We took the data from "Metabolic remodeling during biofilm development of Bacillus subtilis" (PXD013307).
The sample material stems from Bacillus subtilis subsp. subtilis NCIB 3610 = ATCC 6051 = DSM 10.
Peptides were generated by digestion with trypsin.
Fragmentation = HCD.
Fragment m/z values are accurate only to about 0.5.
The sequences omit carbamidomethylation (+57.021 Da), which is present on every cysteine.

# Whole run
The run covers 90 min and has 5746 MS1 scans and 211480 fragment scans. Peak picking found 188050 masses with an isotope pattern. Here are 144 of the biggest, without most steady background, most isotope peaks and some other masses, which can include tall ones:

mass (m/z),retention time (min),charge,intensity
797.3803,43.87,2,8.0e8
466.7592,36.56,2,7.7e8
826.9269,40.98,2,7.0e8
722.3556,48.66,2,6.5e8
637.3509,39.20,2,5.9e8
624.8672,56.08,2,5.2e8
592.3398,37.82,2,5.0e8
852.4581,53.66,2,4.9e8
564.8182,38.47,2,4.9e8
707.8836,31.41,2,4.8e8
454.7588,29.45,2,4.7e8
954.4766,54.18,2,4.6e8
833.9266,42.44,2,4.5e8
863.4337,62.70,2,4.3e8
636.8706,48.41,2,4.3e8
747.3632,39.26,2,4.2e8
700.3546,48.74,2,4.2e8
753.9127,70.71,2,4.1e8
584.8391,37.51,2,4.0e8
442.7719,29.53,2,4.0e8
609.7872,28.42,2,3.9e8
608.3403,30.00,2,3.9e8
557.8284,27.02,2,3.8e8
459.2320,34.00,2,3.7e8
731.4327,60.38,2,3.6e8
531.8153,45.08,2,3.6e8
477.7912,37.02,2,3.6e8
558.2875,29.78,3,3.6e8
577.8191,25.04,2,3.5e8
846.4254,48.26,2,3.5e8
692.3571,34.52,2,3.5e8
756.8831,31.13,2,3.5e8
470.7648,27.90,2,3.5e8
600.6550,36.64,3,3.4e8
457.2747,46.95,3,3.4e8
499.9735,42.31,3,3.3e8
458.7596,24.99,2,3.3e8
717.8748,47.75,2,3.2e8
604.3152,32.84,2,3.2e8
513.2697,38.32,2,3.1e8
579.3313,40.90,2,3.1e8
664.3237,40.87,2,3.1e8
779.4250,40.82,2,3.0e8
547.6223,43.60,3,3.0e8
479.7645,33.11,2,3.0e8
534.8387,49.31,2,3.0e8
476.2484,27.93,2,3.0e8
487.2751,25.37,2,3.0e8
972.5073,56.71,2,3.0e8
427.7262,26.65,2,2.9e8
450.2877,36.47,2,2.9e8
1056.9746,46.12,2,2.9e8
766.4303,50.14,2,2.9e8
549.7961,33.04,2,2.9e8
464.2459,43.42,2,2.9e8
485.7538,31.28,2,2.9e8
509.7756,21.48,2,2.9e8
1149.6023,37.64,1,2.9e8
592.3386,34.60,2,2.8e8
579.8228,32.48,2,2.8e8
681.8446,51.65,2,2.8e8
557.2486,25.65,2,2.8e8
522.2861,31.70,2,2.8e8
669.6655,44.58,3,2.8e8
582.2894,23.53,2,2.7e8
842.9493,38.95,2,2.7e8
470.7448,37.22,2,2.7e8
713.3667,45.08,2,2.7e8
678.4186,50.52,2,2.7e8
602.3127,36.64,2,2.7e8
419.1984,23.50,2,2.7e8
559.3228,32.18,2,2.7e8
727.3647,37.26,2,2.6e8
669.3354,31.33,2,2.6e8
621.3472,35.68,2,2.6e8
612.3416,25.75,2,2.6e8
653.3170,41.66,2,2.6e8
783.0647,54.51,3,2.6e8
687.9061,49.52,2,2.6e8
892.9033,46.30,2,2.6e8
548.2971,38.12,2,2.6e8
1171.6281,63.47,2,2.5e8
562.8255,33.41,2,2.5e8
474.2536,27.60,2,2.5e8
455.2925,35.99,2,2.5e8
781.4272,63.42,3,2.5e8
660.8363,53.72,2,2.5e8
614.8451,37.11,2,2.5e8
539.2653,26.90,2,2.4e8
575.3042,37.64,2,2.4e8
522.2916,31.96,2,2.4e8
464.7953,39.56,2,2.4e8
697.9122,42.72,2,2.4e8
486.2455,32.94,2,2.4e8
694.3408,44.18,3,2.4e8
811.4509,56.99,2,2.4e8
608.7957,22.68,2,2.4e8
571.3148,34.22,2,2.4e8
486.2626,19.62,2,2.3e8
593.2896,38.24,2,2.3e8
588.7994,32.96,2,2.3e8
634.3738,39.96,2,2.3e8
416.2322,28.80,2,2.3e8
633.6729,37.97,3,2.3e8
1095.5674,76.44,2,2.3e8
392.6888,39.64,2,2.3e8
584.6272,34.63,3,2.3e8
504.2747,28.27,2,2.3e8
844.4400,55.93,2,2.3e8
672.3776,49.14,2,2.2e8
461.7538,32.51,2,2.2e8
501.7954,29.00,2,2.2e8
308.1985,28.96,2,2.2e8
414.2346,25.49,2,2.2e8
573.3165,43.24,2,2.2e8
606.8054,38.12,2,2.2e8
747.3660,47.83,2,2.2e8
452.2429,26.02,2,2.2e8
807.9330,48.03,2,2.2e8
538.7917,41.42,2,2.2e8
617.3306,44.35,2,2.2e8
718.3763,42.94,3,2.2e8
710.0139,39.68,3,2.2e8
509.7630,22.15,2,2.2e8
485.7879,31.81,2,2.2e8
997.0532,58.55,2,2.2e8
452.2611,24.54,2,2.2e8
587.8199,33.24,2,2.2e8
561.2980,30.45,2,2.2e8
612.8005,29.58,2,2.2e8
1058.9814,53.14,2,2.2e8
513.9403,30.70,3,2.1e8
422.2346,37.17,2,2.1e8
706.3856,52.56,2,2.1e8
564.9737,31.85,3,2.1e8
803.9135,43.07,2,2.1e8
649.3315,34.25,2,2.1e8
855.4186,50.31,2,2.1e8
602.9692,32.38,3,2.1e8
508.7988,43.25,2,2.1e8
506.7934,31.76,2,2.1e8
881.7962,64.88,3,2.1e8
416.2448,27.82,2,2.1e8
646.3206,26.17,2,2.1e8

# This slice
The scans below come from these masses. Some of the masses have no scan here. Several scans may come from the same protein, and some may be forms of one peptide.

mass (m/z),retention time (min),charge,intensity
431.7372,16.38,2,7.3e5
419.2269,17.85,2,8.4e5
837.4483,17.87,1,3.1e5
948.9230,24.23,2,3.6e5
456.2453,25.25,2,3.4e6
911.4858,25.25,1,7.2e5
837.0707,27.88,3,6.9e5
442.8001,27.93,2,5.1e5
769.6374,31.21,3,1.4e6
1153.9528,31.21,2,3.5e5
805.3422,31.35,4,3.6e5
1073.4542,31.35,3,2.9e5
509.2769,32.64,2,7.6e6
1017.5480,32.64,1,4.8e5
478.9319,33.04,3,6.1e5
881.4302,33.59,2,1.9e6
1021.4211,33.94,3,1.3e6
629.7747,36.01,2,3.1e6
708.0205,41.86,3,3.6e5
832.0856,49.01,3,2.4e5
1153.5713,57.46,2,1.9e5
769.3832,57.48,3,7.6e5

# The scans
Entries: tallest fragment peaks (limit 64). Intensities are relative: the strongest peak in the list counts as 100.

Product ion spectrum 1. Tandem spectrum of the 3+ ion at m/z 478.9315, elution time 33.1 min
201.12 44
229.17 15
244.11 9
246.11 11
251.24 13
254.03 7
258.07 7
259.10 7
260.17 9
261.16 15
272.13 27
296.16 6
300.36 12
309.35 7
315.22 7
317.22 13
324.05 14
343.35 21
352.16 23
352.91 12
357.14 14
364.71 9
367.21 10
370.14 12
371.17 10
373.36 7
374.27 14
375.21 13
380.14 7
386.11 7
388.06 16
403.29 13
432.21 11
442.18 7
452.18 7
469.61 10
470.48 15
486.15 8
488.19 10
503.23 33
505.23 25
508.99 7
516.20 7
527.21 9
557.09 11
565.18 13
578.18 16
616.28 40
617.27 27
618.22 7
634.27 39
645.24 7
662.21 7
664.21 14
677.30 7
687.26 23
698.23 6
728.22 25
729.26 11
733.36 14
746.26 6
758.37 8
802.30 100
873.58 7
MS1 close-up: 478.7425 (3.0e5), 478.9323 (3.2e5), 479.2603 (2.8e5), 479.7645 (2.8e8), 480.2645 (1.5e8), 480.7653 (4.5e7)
Peak labels: 201.12 b2 +SL, 258.07 b3 +G, 488.19 b5 +ET, 616.28 b6 +K, 687.26 b7 +A, 388.06 b8 2+ +S, 873.58 b9 +V, 386.11 y3-H2O
Putative peptide: SLGETKASVTGEKK - 0.60; alternatively ANM(+15.99)TKPVVGFIGGK - 0.10
The evidence is split between these peptides.
Source protein: a variant or close relative of Stage II sporulation protein B (spoIIB, P37575), if the peptide is right

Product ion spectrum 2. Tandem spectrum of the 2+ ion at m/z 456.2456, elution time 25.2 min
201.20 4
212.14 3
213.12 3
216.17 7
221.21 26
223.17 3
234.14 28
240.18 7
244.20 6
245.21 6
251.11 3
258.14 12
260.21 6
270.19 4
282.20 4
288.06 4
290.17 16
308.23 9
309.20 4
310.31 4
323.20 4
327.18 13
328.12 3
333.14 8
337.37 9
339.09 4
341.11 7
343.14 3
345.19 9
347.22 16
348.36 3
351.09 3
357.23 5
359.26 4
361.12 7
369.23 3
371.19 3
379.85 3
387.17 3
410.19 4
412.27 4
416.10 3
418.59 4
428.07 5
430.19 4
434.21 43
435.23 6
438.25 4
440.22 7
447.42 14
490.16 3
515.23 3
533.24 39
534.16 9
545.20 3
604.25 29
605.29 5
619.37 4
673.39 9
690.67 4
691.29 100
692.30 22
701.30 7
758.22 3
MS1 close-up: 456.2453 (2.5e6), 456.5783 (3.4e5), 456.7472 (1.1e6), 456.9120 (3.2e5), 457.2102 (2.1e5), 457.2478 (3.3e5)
Peak labels: 234.14 y2 +SK, 347.22 y3 +L, 434.21 y4 +S, 533.24 y5 +V, 604.25 y6 +A, 691.29 y7 +S, 221.21 b2 +GY, 308.23 b3 +S, 258.14 y5-H2O 2+, 673.39 y7-H2O, 337.37 y7-H2O 2+, 290.17 b3-H2O, 361.12 b4-H2O, 447.42 precursor-H2O 2+, 435.23 y4 iso1, 534.16 y5 iso1, 605.29 y6 iso1, 692.30 y7 iso1
Putative peptide: GYSAVSLSK - 0.99
Source protein: Stage II sporulation protein B (spoIIB, P37575)

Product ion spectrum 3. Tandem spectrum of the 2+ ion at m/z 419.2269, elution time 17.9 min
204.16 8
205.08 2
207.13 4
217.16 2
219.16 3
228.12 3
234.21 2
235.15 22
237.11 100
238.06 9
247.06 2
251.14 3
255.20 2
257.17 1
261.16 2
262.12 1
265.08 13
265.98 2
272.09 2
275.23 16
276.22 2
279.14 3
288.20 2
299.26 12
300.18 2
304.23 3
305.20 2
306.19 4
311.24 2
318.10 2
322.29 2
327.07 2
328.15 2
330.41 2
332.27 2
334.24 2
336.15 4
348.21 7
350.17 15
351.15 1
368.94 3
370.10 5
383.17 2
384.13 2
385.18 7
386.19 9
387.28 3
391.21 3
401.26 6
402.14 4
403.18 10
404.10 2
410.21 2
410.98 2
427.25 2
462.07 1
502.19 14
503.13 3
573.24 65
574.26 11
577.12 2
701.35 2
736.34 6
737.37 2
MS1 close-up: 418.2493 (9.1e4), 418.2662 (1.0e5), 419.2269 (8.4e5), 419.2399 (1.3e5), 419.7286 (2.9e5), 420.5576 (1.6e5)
Peak labels: 204.16 y2 +GK, 275.23 y3 +A, 403.18 y4 +Q, 502.19 y5 +V, 573.24 y6 +A, 736.34 y7 +Y, 265.08 b2 +TY, 336.15 b3 +A, 385.18 y4-H2O, 386.19 y4-NH3, 237.11 a2, 387.28 y4-NH3 iso1, 404.10 y4 iso1, 503.13 y5 iso1, 574.26 y6 iso1, 737.37 y7 iso1
Putative peptide: TYAVQAGK - 0.99
Source protein: Stage II sporulation protein B (spoIIB, P37575)

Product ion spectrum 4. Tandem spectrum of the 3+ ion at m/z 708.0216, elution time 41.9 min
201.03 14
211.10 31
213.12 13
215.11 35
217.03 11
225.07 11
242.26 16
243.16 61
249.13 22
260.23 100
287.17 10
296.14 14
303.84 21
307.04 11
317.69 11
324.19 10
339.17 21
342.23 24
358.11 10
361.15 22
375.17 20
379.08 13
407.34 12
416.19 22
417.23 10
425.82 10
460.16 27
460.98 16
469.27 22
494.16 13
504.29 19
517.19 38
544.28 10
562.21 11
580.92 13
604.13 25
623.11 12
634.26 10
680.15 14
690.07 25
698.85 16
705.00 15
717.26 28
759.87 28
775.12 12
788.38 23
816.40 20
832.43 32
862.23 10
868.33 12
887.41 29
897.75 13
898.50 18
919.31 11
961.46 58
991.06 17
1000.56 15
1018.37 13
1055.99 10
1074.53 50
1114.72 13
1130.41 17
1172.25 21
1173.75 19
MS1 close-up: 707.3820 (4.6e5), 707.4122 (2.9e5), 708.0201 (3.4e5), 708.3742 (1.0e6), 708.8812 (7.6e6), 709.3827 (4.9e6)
Peak labels: none made
Putative peptide: not identified

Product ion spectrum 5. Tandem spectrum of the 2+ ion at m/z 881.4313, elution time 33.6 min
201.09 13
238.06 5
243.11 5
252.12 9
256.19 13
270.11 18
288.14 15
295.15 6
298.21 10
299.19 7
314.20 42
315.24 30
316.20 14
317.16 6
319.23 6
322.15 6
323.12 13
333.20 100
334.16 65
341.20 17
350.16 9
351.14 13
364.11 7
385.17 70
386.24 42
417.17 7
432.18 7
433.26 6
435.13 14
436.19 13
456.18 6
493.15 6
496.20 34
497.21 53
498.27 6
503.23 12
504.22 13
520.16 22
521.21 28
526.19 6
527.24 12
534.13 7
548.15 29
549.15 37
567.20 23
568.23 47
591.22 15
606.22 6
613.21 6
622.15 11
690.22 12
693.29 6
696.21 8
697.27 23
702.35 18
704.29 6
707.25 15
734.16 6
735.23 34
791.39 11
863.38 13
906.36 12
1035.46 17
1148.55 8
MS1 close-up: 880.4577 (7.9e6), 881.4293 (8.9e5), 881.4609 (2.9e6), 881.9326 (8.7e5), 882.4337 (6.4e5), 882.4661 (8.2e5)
Peak labels: 319.23 y3 +TAK, 534.13 y5 +SQ, 591.22 y6 +G, 704.29 y7 +L, 791.39 y8 +S, 906.36 y9 +D, 1035.46 y10 +E, 1148.55 y11 +L, 702.35 y14 2+ +PAS, 201.09 b2 +EA, 288.14 b3 +S, 456.18 b5 +AP, 527.24 b6 +A, 693.29 y14-H2O 2+, 270.11 b3-H2O, 341.20 b4-H2O
Putative peptide: EASAPASLEDSLGSQTAK - 0.90
Source protein: Stage II sporulation protein B (spoIIB, P37575)

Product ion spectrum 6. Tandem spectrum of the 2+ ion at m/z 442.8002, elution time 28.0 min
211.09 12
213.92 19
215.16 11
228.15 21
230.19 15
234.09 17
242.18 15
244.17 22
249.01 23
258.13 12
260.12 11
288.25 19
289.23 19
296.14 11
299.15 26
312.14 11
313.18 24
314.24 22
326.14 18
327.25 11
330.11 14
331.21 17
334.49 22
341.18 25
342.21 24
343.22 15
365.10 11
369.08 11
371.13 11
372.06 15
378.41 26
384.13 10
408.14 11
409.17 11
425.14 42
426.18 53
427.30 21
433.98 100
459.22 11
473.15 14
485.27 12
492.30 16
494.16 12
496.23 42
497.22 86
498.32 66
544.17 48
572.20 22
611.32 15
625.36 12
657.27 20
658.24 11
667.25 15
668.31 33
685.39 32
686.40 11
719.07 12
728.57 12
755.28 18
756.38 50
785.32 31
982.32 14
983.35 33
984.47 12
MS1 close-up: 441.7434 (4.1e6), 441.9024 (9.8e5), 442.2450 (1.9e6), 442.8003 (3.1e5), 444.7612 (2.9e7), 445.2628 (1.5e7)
Peak labels: 260.12 y2 +LK, 331.21 y3 +A, 459.22 y4 +Q, 230.19 y4 2+, 572.20 y5 +L, 685.39 y6 +I, 756.38 y7 +A, 426.18 b4, 625.36 b6 +QA, 668.31 y6-NH3, 296.14 b3-NH3, 408.14 b4-H2O, 433.98 precursor-H2O 2+, 427.30 b4 iso1, 686.40 y6 iso1
Putative peptide: KAILQALK - 0.90
Source protein: Stage II sporulation protein B (spoIIB, P37575)

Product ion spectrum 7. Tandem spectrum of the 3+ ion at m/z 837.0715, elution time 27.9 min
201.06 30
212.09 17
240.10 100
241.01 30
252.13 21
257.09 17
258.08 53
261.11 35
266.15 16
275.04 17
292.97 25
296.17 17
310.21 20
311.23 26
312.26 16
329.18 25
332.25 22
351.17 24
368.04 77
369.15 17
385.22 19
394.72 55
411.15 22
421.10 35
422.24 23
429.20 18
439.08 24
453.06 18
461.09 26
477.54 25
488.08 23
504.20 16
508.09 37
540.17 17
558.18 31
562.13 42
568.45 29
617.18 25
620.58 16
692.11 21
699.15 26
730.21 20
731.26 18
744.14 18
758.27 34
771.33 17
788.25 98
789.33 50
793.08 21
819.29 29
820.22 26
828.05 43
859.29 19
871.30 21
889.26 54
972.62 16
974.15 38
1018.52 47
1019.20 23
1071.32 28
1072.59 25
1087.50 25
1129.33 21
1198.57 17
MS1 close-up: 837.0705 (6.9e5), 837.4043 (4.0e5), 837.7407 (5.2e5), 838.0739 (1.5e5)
Peak labels: 261.11 y2 +NK, 332.25 y3 +A, 461.09 y4 +E, 562.13 y5 +T, 788.25 y7 +PE, 394.72 y7 2+, 889.26 y8 +T, 1018.52 y9 +E, 201.06 b2 +VT, 871.30 b8, 1071.32 b10 +TV, 974.15 b17 2+, 771.33 y7-NH3, 1129.33 y10-NH3, 296.17 b3-H2O, 411.15 b4-NH3, 789.33 y7 iso1
Putative peptide: VTINGKEETVYEQETPETEANK - 0.99
Source protein: Stage II sporulation protein B (spoIIB, P37575)

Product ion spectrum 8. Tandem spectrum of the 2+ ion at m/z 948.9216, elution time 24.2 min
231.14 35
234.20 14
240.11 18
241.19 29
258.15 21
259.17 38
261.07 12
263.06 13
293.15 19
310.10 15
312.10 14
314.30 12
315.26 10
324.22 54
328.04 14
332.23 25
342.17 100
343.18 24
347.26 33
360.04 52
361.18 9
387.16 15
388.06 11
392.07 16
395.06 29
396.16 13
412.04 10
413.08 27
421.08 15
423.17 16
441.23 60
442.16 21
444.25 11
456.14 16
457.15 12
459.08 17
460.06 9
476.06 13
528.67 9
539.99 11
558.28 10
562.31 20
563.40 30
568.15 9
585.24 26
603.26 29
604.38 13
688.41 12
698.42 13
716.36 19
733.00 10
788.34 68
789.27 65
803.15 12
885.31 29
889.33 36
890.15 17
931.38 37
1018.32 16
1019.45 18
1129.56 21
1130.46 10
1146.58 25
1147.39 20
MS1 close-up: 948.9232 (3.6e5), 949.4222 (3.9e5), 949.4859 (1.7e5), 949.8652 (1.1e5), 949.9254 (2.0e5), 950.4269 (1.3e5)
Relative to scan 7, the neutral mass is about 612.36 Da lighter. Shared peaks include scan 7's y2, y3, y5, y7 and y8. Shifted by that mass: scan 7's b8 to 259.17 (b2 here).
Peak labels: 261.07 y2 +NK, 332.23 y3 +A, 562.31 y5 +TE, 788.34 y7 +PE, 889.33 y8 +T, 1146.58 y10 +QE, 259.17 b2 +EE, 360.04 b3 +T, 314.30 y3-H2O, 444.25 y4-NH3, 1129.56 y10-NH3, 241.19 b2-H2O, 342.17 b3-H2O, 441.23 b4-H2O, 231.14 a2, 361.18 b3 iso1, 442.16 b4-H2O iso1, 890.15 y8 iso1, 1130.46 y10-NH3 iso1, 1147.39 y10 iso1
Putative peptide: EETVYEQETPETEANK - 0.99
Source protein: Stage II sporulation protein B (spoIIB, P37575)

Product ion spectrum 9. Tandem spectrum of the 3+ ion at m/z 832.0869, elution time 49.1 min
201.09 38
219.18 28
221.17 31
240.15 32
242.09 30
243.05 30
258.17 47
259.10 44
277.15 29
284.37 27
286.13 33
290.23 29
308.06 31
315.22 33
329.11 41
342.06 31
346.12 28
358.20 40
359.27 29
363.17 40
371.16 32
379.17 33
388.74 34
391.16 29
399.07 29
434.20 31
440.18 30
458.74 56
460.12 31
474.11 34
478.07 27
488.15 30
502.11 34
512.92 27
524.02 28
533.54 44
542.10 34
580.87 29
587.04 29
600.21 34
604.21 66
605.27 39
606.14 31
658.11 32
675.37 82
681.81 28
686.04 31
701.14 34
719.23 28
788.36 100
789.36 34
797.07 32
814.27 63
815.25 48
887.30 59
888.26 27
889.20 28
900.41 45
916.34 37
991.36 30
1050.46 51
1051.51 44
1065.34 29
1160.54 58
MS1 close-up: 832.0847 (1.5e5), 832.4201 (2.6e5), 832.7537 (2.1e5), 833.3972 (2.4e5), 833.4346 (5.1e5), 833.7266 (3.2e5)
Peak labels: 363.17 y3 +SEK, 434.20 y4 +A, 604.21 y6 +GL, 675.37 y7 +A, 788.36 y8 +I, 887.30 y9 +V, 1050.46 y10 +Y, 658.11 y12 2+ +YT, 221.17 b2 +GY, 308.06 b3 +S, 379.17 b4 +A, 478.07 b5 +V, 346.12 y3-NH3, 991.36 b10-NH3, 789.36 y8 iso1, 888.26 y9 iso1
Putative peptide: GYSAVSLSKDDGYTYVIAGLASEK - 0.99
Source protein: Stage II sporulation protein B (spoIIB, P37575)

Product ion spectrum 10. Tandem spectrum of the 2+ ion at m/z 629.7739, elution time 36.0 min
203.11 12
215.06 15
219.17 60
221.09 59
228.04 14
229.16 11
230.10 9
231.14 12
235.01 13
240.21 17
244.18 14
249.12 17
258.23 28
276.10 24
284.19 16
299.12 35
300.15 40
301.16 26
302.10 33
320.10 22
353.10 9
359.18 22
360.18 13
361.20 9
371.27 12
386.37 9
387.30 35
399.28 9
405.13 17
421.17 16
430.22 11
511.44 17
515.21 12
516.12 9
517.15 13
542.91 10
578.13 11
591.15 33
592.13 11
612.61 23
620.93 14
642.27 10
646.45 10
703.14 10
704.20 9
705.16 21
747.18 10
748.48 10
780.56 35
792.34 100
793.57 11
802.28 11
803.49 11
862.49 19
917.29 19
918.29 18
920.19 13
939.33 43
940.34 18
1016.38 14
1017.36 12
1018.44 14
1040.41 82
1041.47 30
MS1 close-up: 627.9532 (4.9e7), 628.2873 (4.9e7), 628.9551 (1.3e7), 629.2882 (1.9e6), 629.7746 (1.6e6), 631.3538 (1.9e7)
Peak labels: 276.10 y2 +EK, 405.13 y3 +E, 591.15 y4 +W, 705.16 y5 +N, 353.10 y5 2+, 792.34 y6 +S, 939.33 y7 +F, 1040.41 y8 +T, 219.17 b2 +SM, 320.10 b3 +T, 302.10 b3-H2O, 620.93 precursor-H2O 2+, 592.13 y4 iso1, 940.34 y7 iso1, 1041.47 y8 iso1
Putative peptide: SMTFSNWEEK - 0.99
Source protein: Stage II sporulation protein B (spoIIB, P37575)

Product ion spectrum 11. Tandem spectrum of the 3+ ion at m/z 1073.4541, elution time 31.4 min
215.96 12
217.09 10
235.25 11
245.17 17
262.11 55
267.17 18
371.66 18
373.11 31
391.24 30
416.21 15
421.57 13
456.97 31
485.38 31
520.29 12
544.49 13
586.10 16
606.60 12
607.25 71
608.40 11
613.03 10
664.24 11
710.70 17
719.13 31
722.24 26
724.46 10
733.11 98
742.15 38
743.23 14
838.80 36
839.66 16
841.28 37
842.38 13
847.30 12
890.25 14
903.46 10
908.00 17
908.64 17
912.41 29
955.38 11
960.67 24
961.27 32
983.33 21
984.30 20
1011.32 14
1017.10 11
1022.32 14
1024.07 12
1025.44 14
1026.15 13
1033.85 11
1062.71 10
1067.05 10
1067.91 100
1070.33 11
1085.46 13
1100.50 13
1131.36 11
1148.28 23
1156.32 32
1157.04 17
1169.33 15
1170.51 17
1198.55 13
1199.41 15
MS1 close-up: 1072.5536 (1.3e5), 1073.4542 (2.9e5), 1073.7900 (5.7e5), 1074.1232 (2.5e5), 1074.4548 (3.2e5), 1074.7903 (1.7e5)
Peak labels: 262.11 y2 +DK, 391.24 y3 +E, 520.29 y4 +E, 607.25 y5 +S, 722.24 y6 +D, 1022.32 y8 +NW, 1169.33 y9 +F, 1011.32 y16 2+, 485.38 b4, 742.15 b6 +QE, 371.66 b6 2+, 841.28 b7 +V, 912.41 b8 +A, 456.97 b8 2+, 983.33 b9 +A, 1070.33 b10 +S, 1198.55 b11 +Q, 664.24 b12 2+ +E, 838.80 b15 2+ +HPD, 903.46 b16 2+ +E, 961.27 b17 2+ +D, 1025.44 b18 2+ +E, 1156.32 b20 2+ +FN, 245.17 y2-NH3, 890.25 y7-H2O, 267.17 b2-H2O, 733.11 b13 2+ or b19 3+, 955.38 y24 3+ or a9, 608.40 y5 iso1, 743.23 b6 iso1, 842.38 b7 iso1
Putative peptide: RQAEQEVAASQEHPDEDEFNWDSEEDK - 0.99
Source protein: Stage II sporulation protein B (spoIIB, P37575)

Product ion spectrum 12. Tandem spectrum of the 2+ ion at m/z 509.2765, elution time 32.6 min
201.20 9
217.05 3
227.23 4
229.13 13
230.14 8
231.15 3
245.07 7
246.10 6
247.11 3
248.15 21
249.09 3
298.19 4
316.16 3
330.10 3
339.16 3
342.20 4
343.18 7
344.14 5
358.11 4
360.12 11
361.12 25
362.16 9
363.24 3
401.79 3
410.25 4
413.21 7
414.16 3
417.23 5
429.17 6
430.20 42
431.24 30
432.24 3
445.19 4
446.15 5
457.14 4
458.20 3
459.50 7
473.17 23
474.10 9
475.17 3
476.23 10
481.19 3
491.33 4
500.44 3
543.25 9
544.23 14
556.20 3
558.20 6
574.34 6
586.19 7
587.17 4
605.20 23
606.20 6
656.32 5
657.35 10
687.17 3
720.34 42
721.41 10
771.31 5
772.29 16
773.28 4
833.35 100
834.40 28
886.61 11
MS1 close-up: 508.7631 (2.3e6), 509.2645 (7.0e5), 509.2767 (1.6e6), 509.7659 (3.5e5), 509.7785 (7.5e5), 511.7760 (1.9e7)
Peak labels: 248.15 y2 +TK, 361.12 y3 +I, 476.23 y4 +D, 605.20 y5 +E, 720.34 y6 +D, 833.35 y7 +L, 417.23 y7 2+, 298.19 b3 +AIL, 413.21 b4 +D, 657.35 b6 +ED, 343.18 y3-H2O, 606.20 y5 iso1, 721.41 y6 iso1, 834.40 y7 iso1
Putative peptide: AILDEDITK - 0.99
Source protein: Stage II sporulation protein B (spoIIB, P37575)

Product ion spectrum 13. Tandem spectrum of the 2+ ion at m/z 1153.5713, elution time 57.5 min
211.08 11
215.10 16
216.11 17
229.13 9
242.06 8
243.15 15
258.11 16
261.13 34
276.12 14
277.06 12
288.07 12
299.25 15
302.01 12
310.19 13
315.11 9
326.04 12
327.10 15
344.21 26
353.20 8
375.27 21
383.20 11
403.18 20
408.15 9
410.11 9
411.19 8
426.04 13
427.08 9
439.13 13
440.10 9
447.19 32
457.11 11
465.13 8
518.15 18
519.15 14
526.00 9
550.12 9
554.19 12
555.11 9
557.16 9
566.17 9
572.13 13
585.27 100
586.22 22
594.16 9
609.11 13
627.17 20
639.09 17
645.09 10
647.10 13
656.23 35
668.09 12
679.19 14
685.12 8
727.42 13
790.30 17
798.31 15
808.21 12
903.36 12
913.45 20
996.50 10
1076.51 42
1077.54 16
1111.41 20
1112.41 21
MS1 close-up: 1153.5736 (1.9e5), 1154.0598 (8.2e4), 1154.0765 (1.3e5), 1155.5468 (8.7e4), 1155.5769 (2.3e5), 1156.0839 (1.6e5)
Peak labels: 261.13 y3 +GGK, 447.19 y4 +W, 518.15 y5 +A, 647.10 y6 +E, 996.50 y9 +SDF, 1111.41 y10 +D, 229.13 b2 +EV, 572.13 b5 +SQQ, 685.12 b6 +L, 243.15 y3-H2O, 211.08 b2-H2O, 426.04 b4-H2O, 554.19 b5-H2O, 288.07 a3
Putative peptide: EVSQQLGQVLIDSDFEAWGGK - 0.90
Source protein: Stage II sporulation protein B (spoIIB, P37575)

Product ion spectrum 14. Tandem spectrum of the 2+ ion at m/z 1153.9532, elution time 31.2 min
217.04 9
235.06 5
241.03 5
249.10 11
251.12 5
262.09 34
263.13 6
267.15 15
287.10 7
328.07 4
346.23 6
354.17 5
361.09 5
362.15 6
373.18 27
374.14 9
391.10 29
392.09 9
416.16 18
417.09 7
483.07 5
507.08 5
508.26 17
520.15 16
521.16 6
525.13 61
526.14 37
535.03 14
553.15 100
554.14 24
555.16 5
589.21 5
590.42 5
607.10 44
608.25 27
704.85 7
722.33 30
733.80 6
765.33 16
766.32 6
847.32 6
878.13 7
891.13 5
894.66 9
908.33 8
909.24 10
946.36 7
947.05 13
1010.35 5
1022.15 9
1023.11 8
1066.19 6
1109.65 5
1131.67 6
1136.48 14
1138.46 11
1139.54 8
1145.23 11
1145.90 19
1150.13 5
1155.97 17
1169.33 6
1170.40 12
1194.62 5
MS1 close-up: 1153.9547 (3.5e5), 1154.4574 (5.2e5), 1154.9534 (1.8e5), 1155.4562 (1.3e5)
Against scan 11, the neutral mass is about 911.45 Da lighter. Recurring here: scan 11's y2, y3, y4, y5, y6 and y9. Shifted by that mass: scan 11's b11 to 287.10 (b3 here).
Peak labels: 262.09 y2 +DK, 391.10 y3 +E, 520.15 y4 +E, 607.10 y5 +S, 722.33 y6 +D, 908.33 y7 +W, 1169.33 y9 +FN, 946.36 y15 2+, 287.10 b3 +ASQ, 416.16 b4 +E, 553.15 b5 +H, 765.33 b7 +PD, 1138.46 b10 +EDE, 373.18 y3-H2O, 589.21 y5-H2O, 535.03 b5-H2O, 525.13 a5, 1145.23 precursor-H2O 2+, 1145.90 precursor-NH3 2+, 392.09 y3 iso1, 521.16 y4 iso1, 554.14 b5 iso1, 766.32 b7 iso1, 1139.54 b10 iso1
Putative peptide: ASQEHPDEDEFNWDSEEDK - 0.99
Source protein: Stage II sporulation protein B (spoIIB, P37575)

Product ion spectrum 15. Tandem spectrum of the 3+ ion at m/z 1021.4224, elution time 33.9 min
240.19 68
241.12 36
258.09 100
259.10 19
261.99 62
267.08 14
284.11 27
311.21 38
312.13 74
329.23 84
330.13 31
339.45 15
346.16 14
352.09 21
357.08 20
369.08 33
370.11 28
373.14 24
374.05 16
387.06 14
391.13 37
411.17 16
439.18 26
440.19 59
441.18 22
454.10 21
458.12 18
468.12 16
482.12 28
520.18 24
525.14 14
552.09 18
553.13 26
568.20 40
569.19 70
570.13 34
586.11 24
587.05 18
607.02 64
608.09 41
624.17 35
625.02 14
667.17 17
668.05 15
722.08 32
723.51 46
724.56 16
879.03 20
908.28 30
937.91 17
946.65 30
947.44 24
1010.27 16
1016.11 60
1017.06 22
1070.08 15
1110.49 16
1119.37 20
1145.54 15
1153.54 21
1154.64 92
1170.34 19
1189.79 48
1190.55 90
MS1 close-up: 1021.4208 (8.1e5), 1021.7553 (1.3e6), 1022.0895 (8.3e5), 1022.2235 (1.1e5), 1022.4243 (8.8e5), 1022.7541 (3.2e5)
Against scan 11, the neutral mass is about 156.10 Da lighter. The peaks in common include scan 11's y2, y3, y4, y5 and y6. Shifted by that mass: scan 11's b4 to 329.23 (b3 here), b6 to 586.11 (b5 here).
Peak labels: 261.99 y2 +DK, 391.13 y3 +E, 520.18 y4 +E, 607.02 y5 +S, 722.08 y6 +D, 908.28 y7 +W, 946.65 y15 2+, 1189.79 y20 2+, 329.23 b3 +QAE, 586.11 b5 +QE, 373.14 y3-H2O, 439.18 b4-H2O, 667.17 b6-H2O
Putative peptide: QAEQEVAASQEHPDEDEFNWDSEEDK - 0.80; alternatively QEAQEVAASQEHPDEDEFNWDSEEDK - 0.05
The order of two neighbouring residues is in doubt.
Source protein: Stage II sporulation protein B (spoIIB, P37575), if the peptide is right

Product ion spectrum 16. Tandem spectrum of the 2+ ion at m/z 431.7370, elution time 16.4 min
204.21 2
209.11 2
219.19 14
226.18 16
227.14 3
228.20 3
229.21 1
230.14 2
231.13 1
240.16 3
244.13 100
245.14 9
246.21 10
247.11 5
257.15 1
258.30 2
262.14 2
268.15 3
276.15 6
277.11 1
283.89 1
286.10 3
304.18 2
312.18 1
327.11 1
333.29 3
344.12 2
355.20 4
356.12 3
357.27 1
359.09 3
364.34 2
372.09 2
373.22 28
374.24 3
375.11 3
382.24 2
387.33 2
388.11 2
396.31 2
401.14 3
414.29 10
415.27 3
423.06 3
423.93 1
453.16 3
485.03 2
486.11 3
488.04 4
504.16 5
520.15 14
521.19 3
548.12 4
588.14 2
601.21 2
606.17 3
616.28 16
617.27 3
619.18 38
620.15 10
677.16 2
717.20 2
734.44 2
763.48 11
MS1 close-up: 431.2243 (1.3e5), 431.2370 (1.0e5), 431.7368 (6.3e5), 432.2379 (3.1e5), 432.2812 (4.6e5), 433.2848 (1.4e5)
Peak labels: 244.13 y2 +PK, 359.09 y3 +D, 616.28 y5 +KE, 763.48 y6 +F, 247.11 b2 +VF, 504.16 b4 +KE, 619.18 b5 +D, 226.18 y2-H2O, 373.22 y6-H2O 2+, 486.11 b4-H2O, 219.19 a2, 617.27 y5 iso1, 620.15 b5 iso1
Putative peptide: VFKEDPK - 0.99
Source protein: Stage II sporulation protein B (spoIIB, P37575)

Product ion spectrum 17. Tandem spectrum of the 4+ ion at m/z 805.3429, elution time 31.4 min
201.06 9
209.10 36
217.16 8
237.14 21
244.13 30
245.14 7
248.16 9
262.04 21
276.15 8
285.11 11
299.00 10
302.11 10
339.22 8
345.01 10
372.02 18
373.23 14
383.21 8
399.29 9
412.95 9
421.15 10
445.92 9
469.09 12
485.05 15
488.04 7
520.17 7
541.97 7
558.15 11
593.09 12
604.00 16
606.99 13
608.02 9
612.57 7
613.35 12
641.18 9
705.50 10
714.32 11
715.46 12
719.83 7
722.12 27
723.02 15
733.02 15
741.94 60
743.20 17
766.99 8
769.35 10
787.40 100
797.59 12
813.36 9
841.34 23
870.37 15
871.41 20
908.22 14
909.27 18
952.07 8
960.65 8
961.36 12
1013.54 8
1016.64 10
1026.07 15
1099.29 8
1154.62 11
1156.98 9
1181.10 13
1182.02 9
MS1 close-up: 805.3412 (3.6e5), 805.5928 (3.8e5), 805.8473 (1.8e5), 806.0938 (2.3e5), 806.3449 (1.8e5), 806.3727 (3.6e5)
The same neutral mass as scan 11, in a different charge state and at about the same time. Recurring here: that scan's b4, b6, b7, y2, y4, y5 and y6.
Peak labels: 262.04 y2 +DK, 520.17 y4 +EE, 606.99 y5 +S, 722.12 y6 +D, 908.22 y7 +W, 285.11 b2 +RQ, 485.05 b4 +AE, 613.35 b5 +Q, 741.94 b6 +E, 841.34 b7 +V, 421.15 b7 2+, 960.65 b17 2+, 1099.29 b19 2+ +EF, 871.41 b22 3+ +NWD, 244.13 y2-H2O, 787.40 y20-H2O 3+, 339.22 b3-NH3, 733.02 b13 2+ or b19 3+, 723.02 y6 iso1
Putative peptide: RQAEQEVAASQEHPDEDEFNWDSEEDK - 0.99
Source protein: Stage II sporulation protein B (spoIIB, P37575)

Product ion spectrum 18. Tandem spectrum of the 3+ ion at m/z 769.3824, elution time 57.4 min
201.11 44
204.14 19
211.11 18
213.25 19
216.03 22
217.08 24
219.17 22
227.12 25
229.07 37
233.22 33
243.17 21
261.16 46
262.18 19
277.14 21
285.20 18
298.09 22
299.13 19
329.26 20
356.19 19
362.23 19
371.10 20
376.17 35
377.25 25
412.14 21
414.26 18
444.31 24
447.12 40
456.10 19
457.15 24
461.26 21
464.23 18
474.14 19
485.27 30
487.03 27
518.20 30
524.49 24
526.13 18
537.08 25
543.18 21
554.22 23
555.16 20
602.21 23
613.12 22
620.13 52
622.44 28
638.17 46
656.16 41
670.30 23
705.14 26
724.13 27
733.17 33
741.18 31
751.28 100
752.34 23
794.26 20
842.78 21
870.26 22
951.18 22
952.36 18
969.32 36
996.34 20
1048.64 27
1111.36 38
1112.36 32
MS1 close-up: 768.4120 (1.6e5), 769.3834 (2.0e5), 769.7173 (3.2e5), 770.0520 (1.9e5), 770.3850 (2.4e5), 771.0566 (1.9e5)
The same neutral mass as scan 13, in a different charge state and at about the same time. Recurring here: that scan's b2, y3, y4, y5, y9 and y10.
Peak labels: 204.14 y2 +GK, 261.16 y3 +G, 447.12 y4 +W, 518.20 y5 +A, 794.26 y7 +FE, 996.34 y9 +SD, 1111.36 y10 +D, 229.07 b2 +EV, 870.26 b8, 969.32 b9 +V, 656.16 b12 2+ +LID, 298.09 b3-H2O, 554.22 b5-H2O, 201.11 a2, 1112.36 y10 iso1
Putative peptide: EVSQQLGQVLIDSDFEAWGGK - 0.99
Source protein: Stage II sporulation protein B (spoIIB, P37575)

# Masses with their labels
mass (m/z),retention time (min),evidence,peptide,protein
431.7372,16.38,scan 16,VFKEDPK,spoIIB
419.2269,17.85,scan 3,TYAVQAGK,spoIIB
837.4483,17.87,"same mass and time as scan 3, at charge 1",TYAVQAGK,spoIIB
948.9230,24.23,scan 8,EETVYEQETPETEANK,spoIIB
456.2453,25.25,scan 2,GYSAVSLSK,spoIIB
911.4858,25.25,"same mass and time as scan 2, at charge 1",GYSAVSLSK,spoIIB
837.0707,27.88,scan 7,VTINGKEETVYEQETPETEANK,spoIIB
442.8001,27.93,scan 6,KAILQALK,spoIIB
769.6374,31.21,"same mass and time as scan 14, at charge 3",ASQEHPDEDEFNWDSEEDK,spoIIB
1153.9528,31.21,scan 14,ASQEHPDEDEFNWDSEEDK,spoIIB
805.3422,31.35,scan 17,RQAEQEVAASQEHPDEDEFNWDSEEDK,spoIIB
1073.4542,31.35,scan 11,RQAEQEVAASQEHPDEDEFNWDSEEDK,spoIIB
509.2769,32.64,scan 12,AILDEDITK,spoIIB
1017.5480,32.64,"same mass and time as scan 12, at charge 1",AILDEDITK,spoIIB
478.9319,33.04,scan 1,SLGETKASVTGEKK (uncertain),"a variant or close relative of spoIIB, if the peptide is right"
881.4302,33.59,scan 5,EASAPASLEDSLGSQTAK,spoIIB
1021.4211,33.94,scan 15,QAEQEVAASQEHPDEDEFNWDSEEDK (uncertain),"spoIIB, if the peptide is right"
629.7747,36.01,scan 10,SMTFSNWEEK,spoIIB
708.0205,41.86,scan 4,unassigned,-
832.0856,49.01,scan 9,GYSAVSLSKDDGYTYVIAGLASEK,spoIIB
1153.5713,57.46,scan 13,EVSQQLGQVLIDSDFEAWGGK,spoIIB
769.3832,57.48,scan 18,EVSQQLGQVLIDSDFEAWGGK,spoIIB

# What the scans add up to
- Scans 2, 3, 5, 6, 7, 8, 9, 10, 11, 12, 13, 14, 16, 17 and 18: 13 peptides of Stage II sporulation protein B (spoIIB, P37575). These scans cover residues 19-84, 137-154, 180-187, 205-249, 273-281 and 303-310 of its 332 residues. Scans 1 and 15 may belong here too.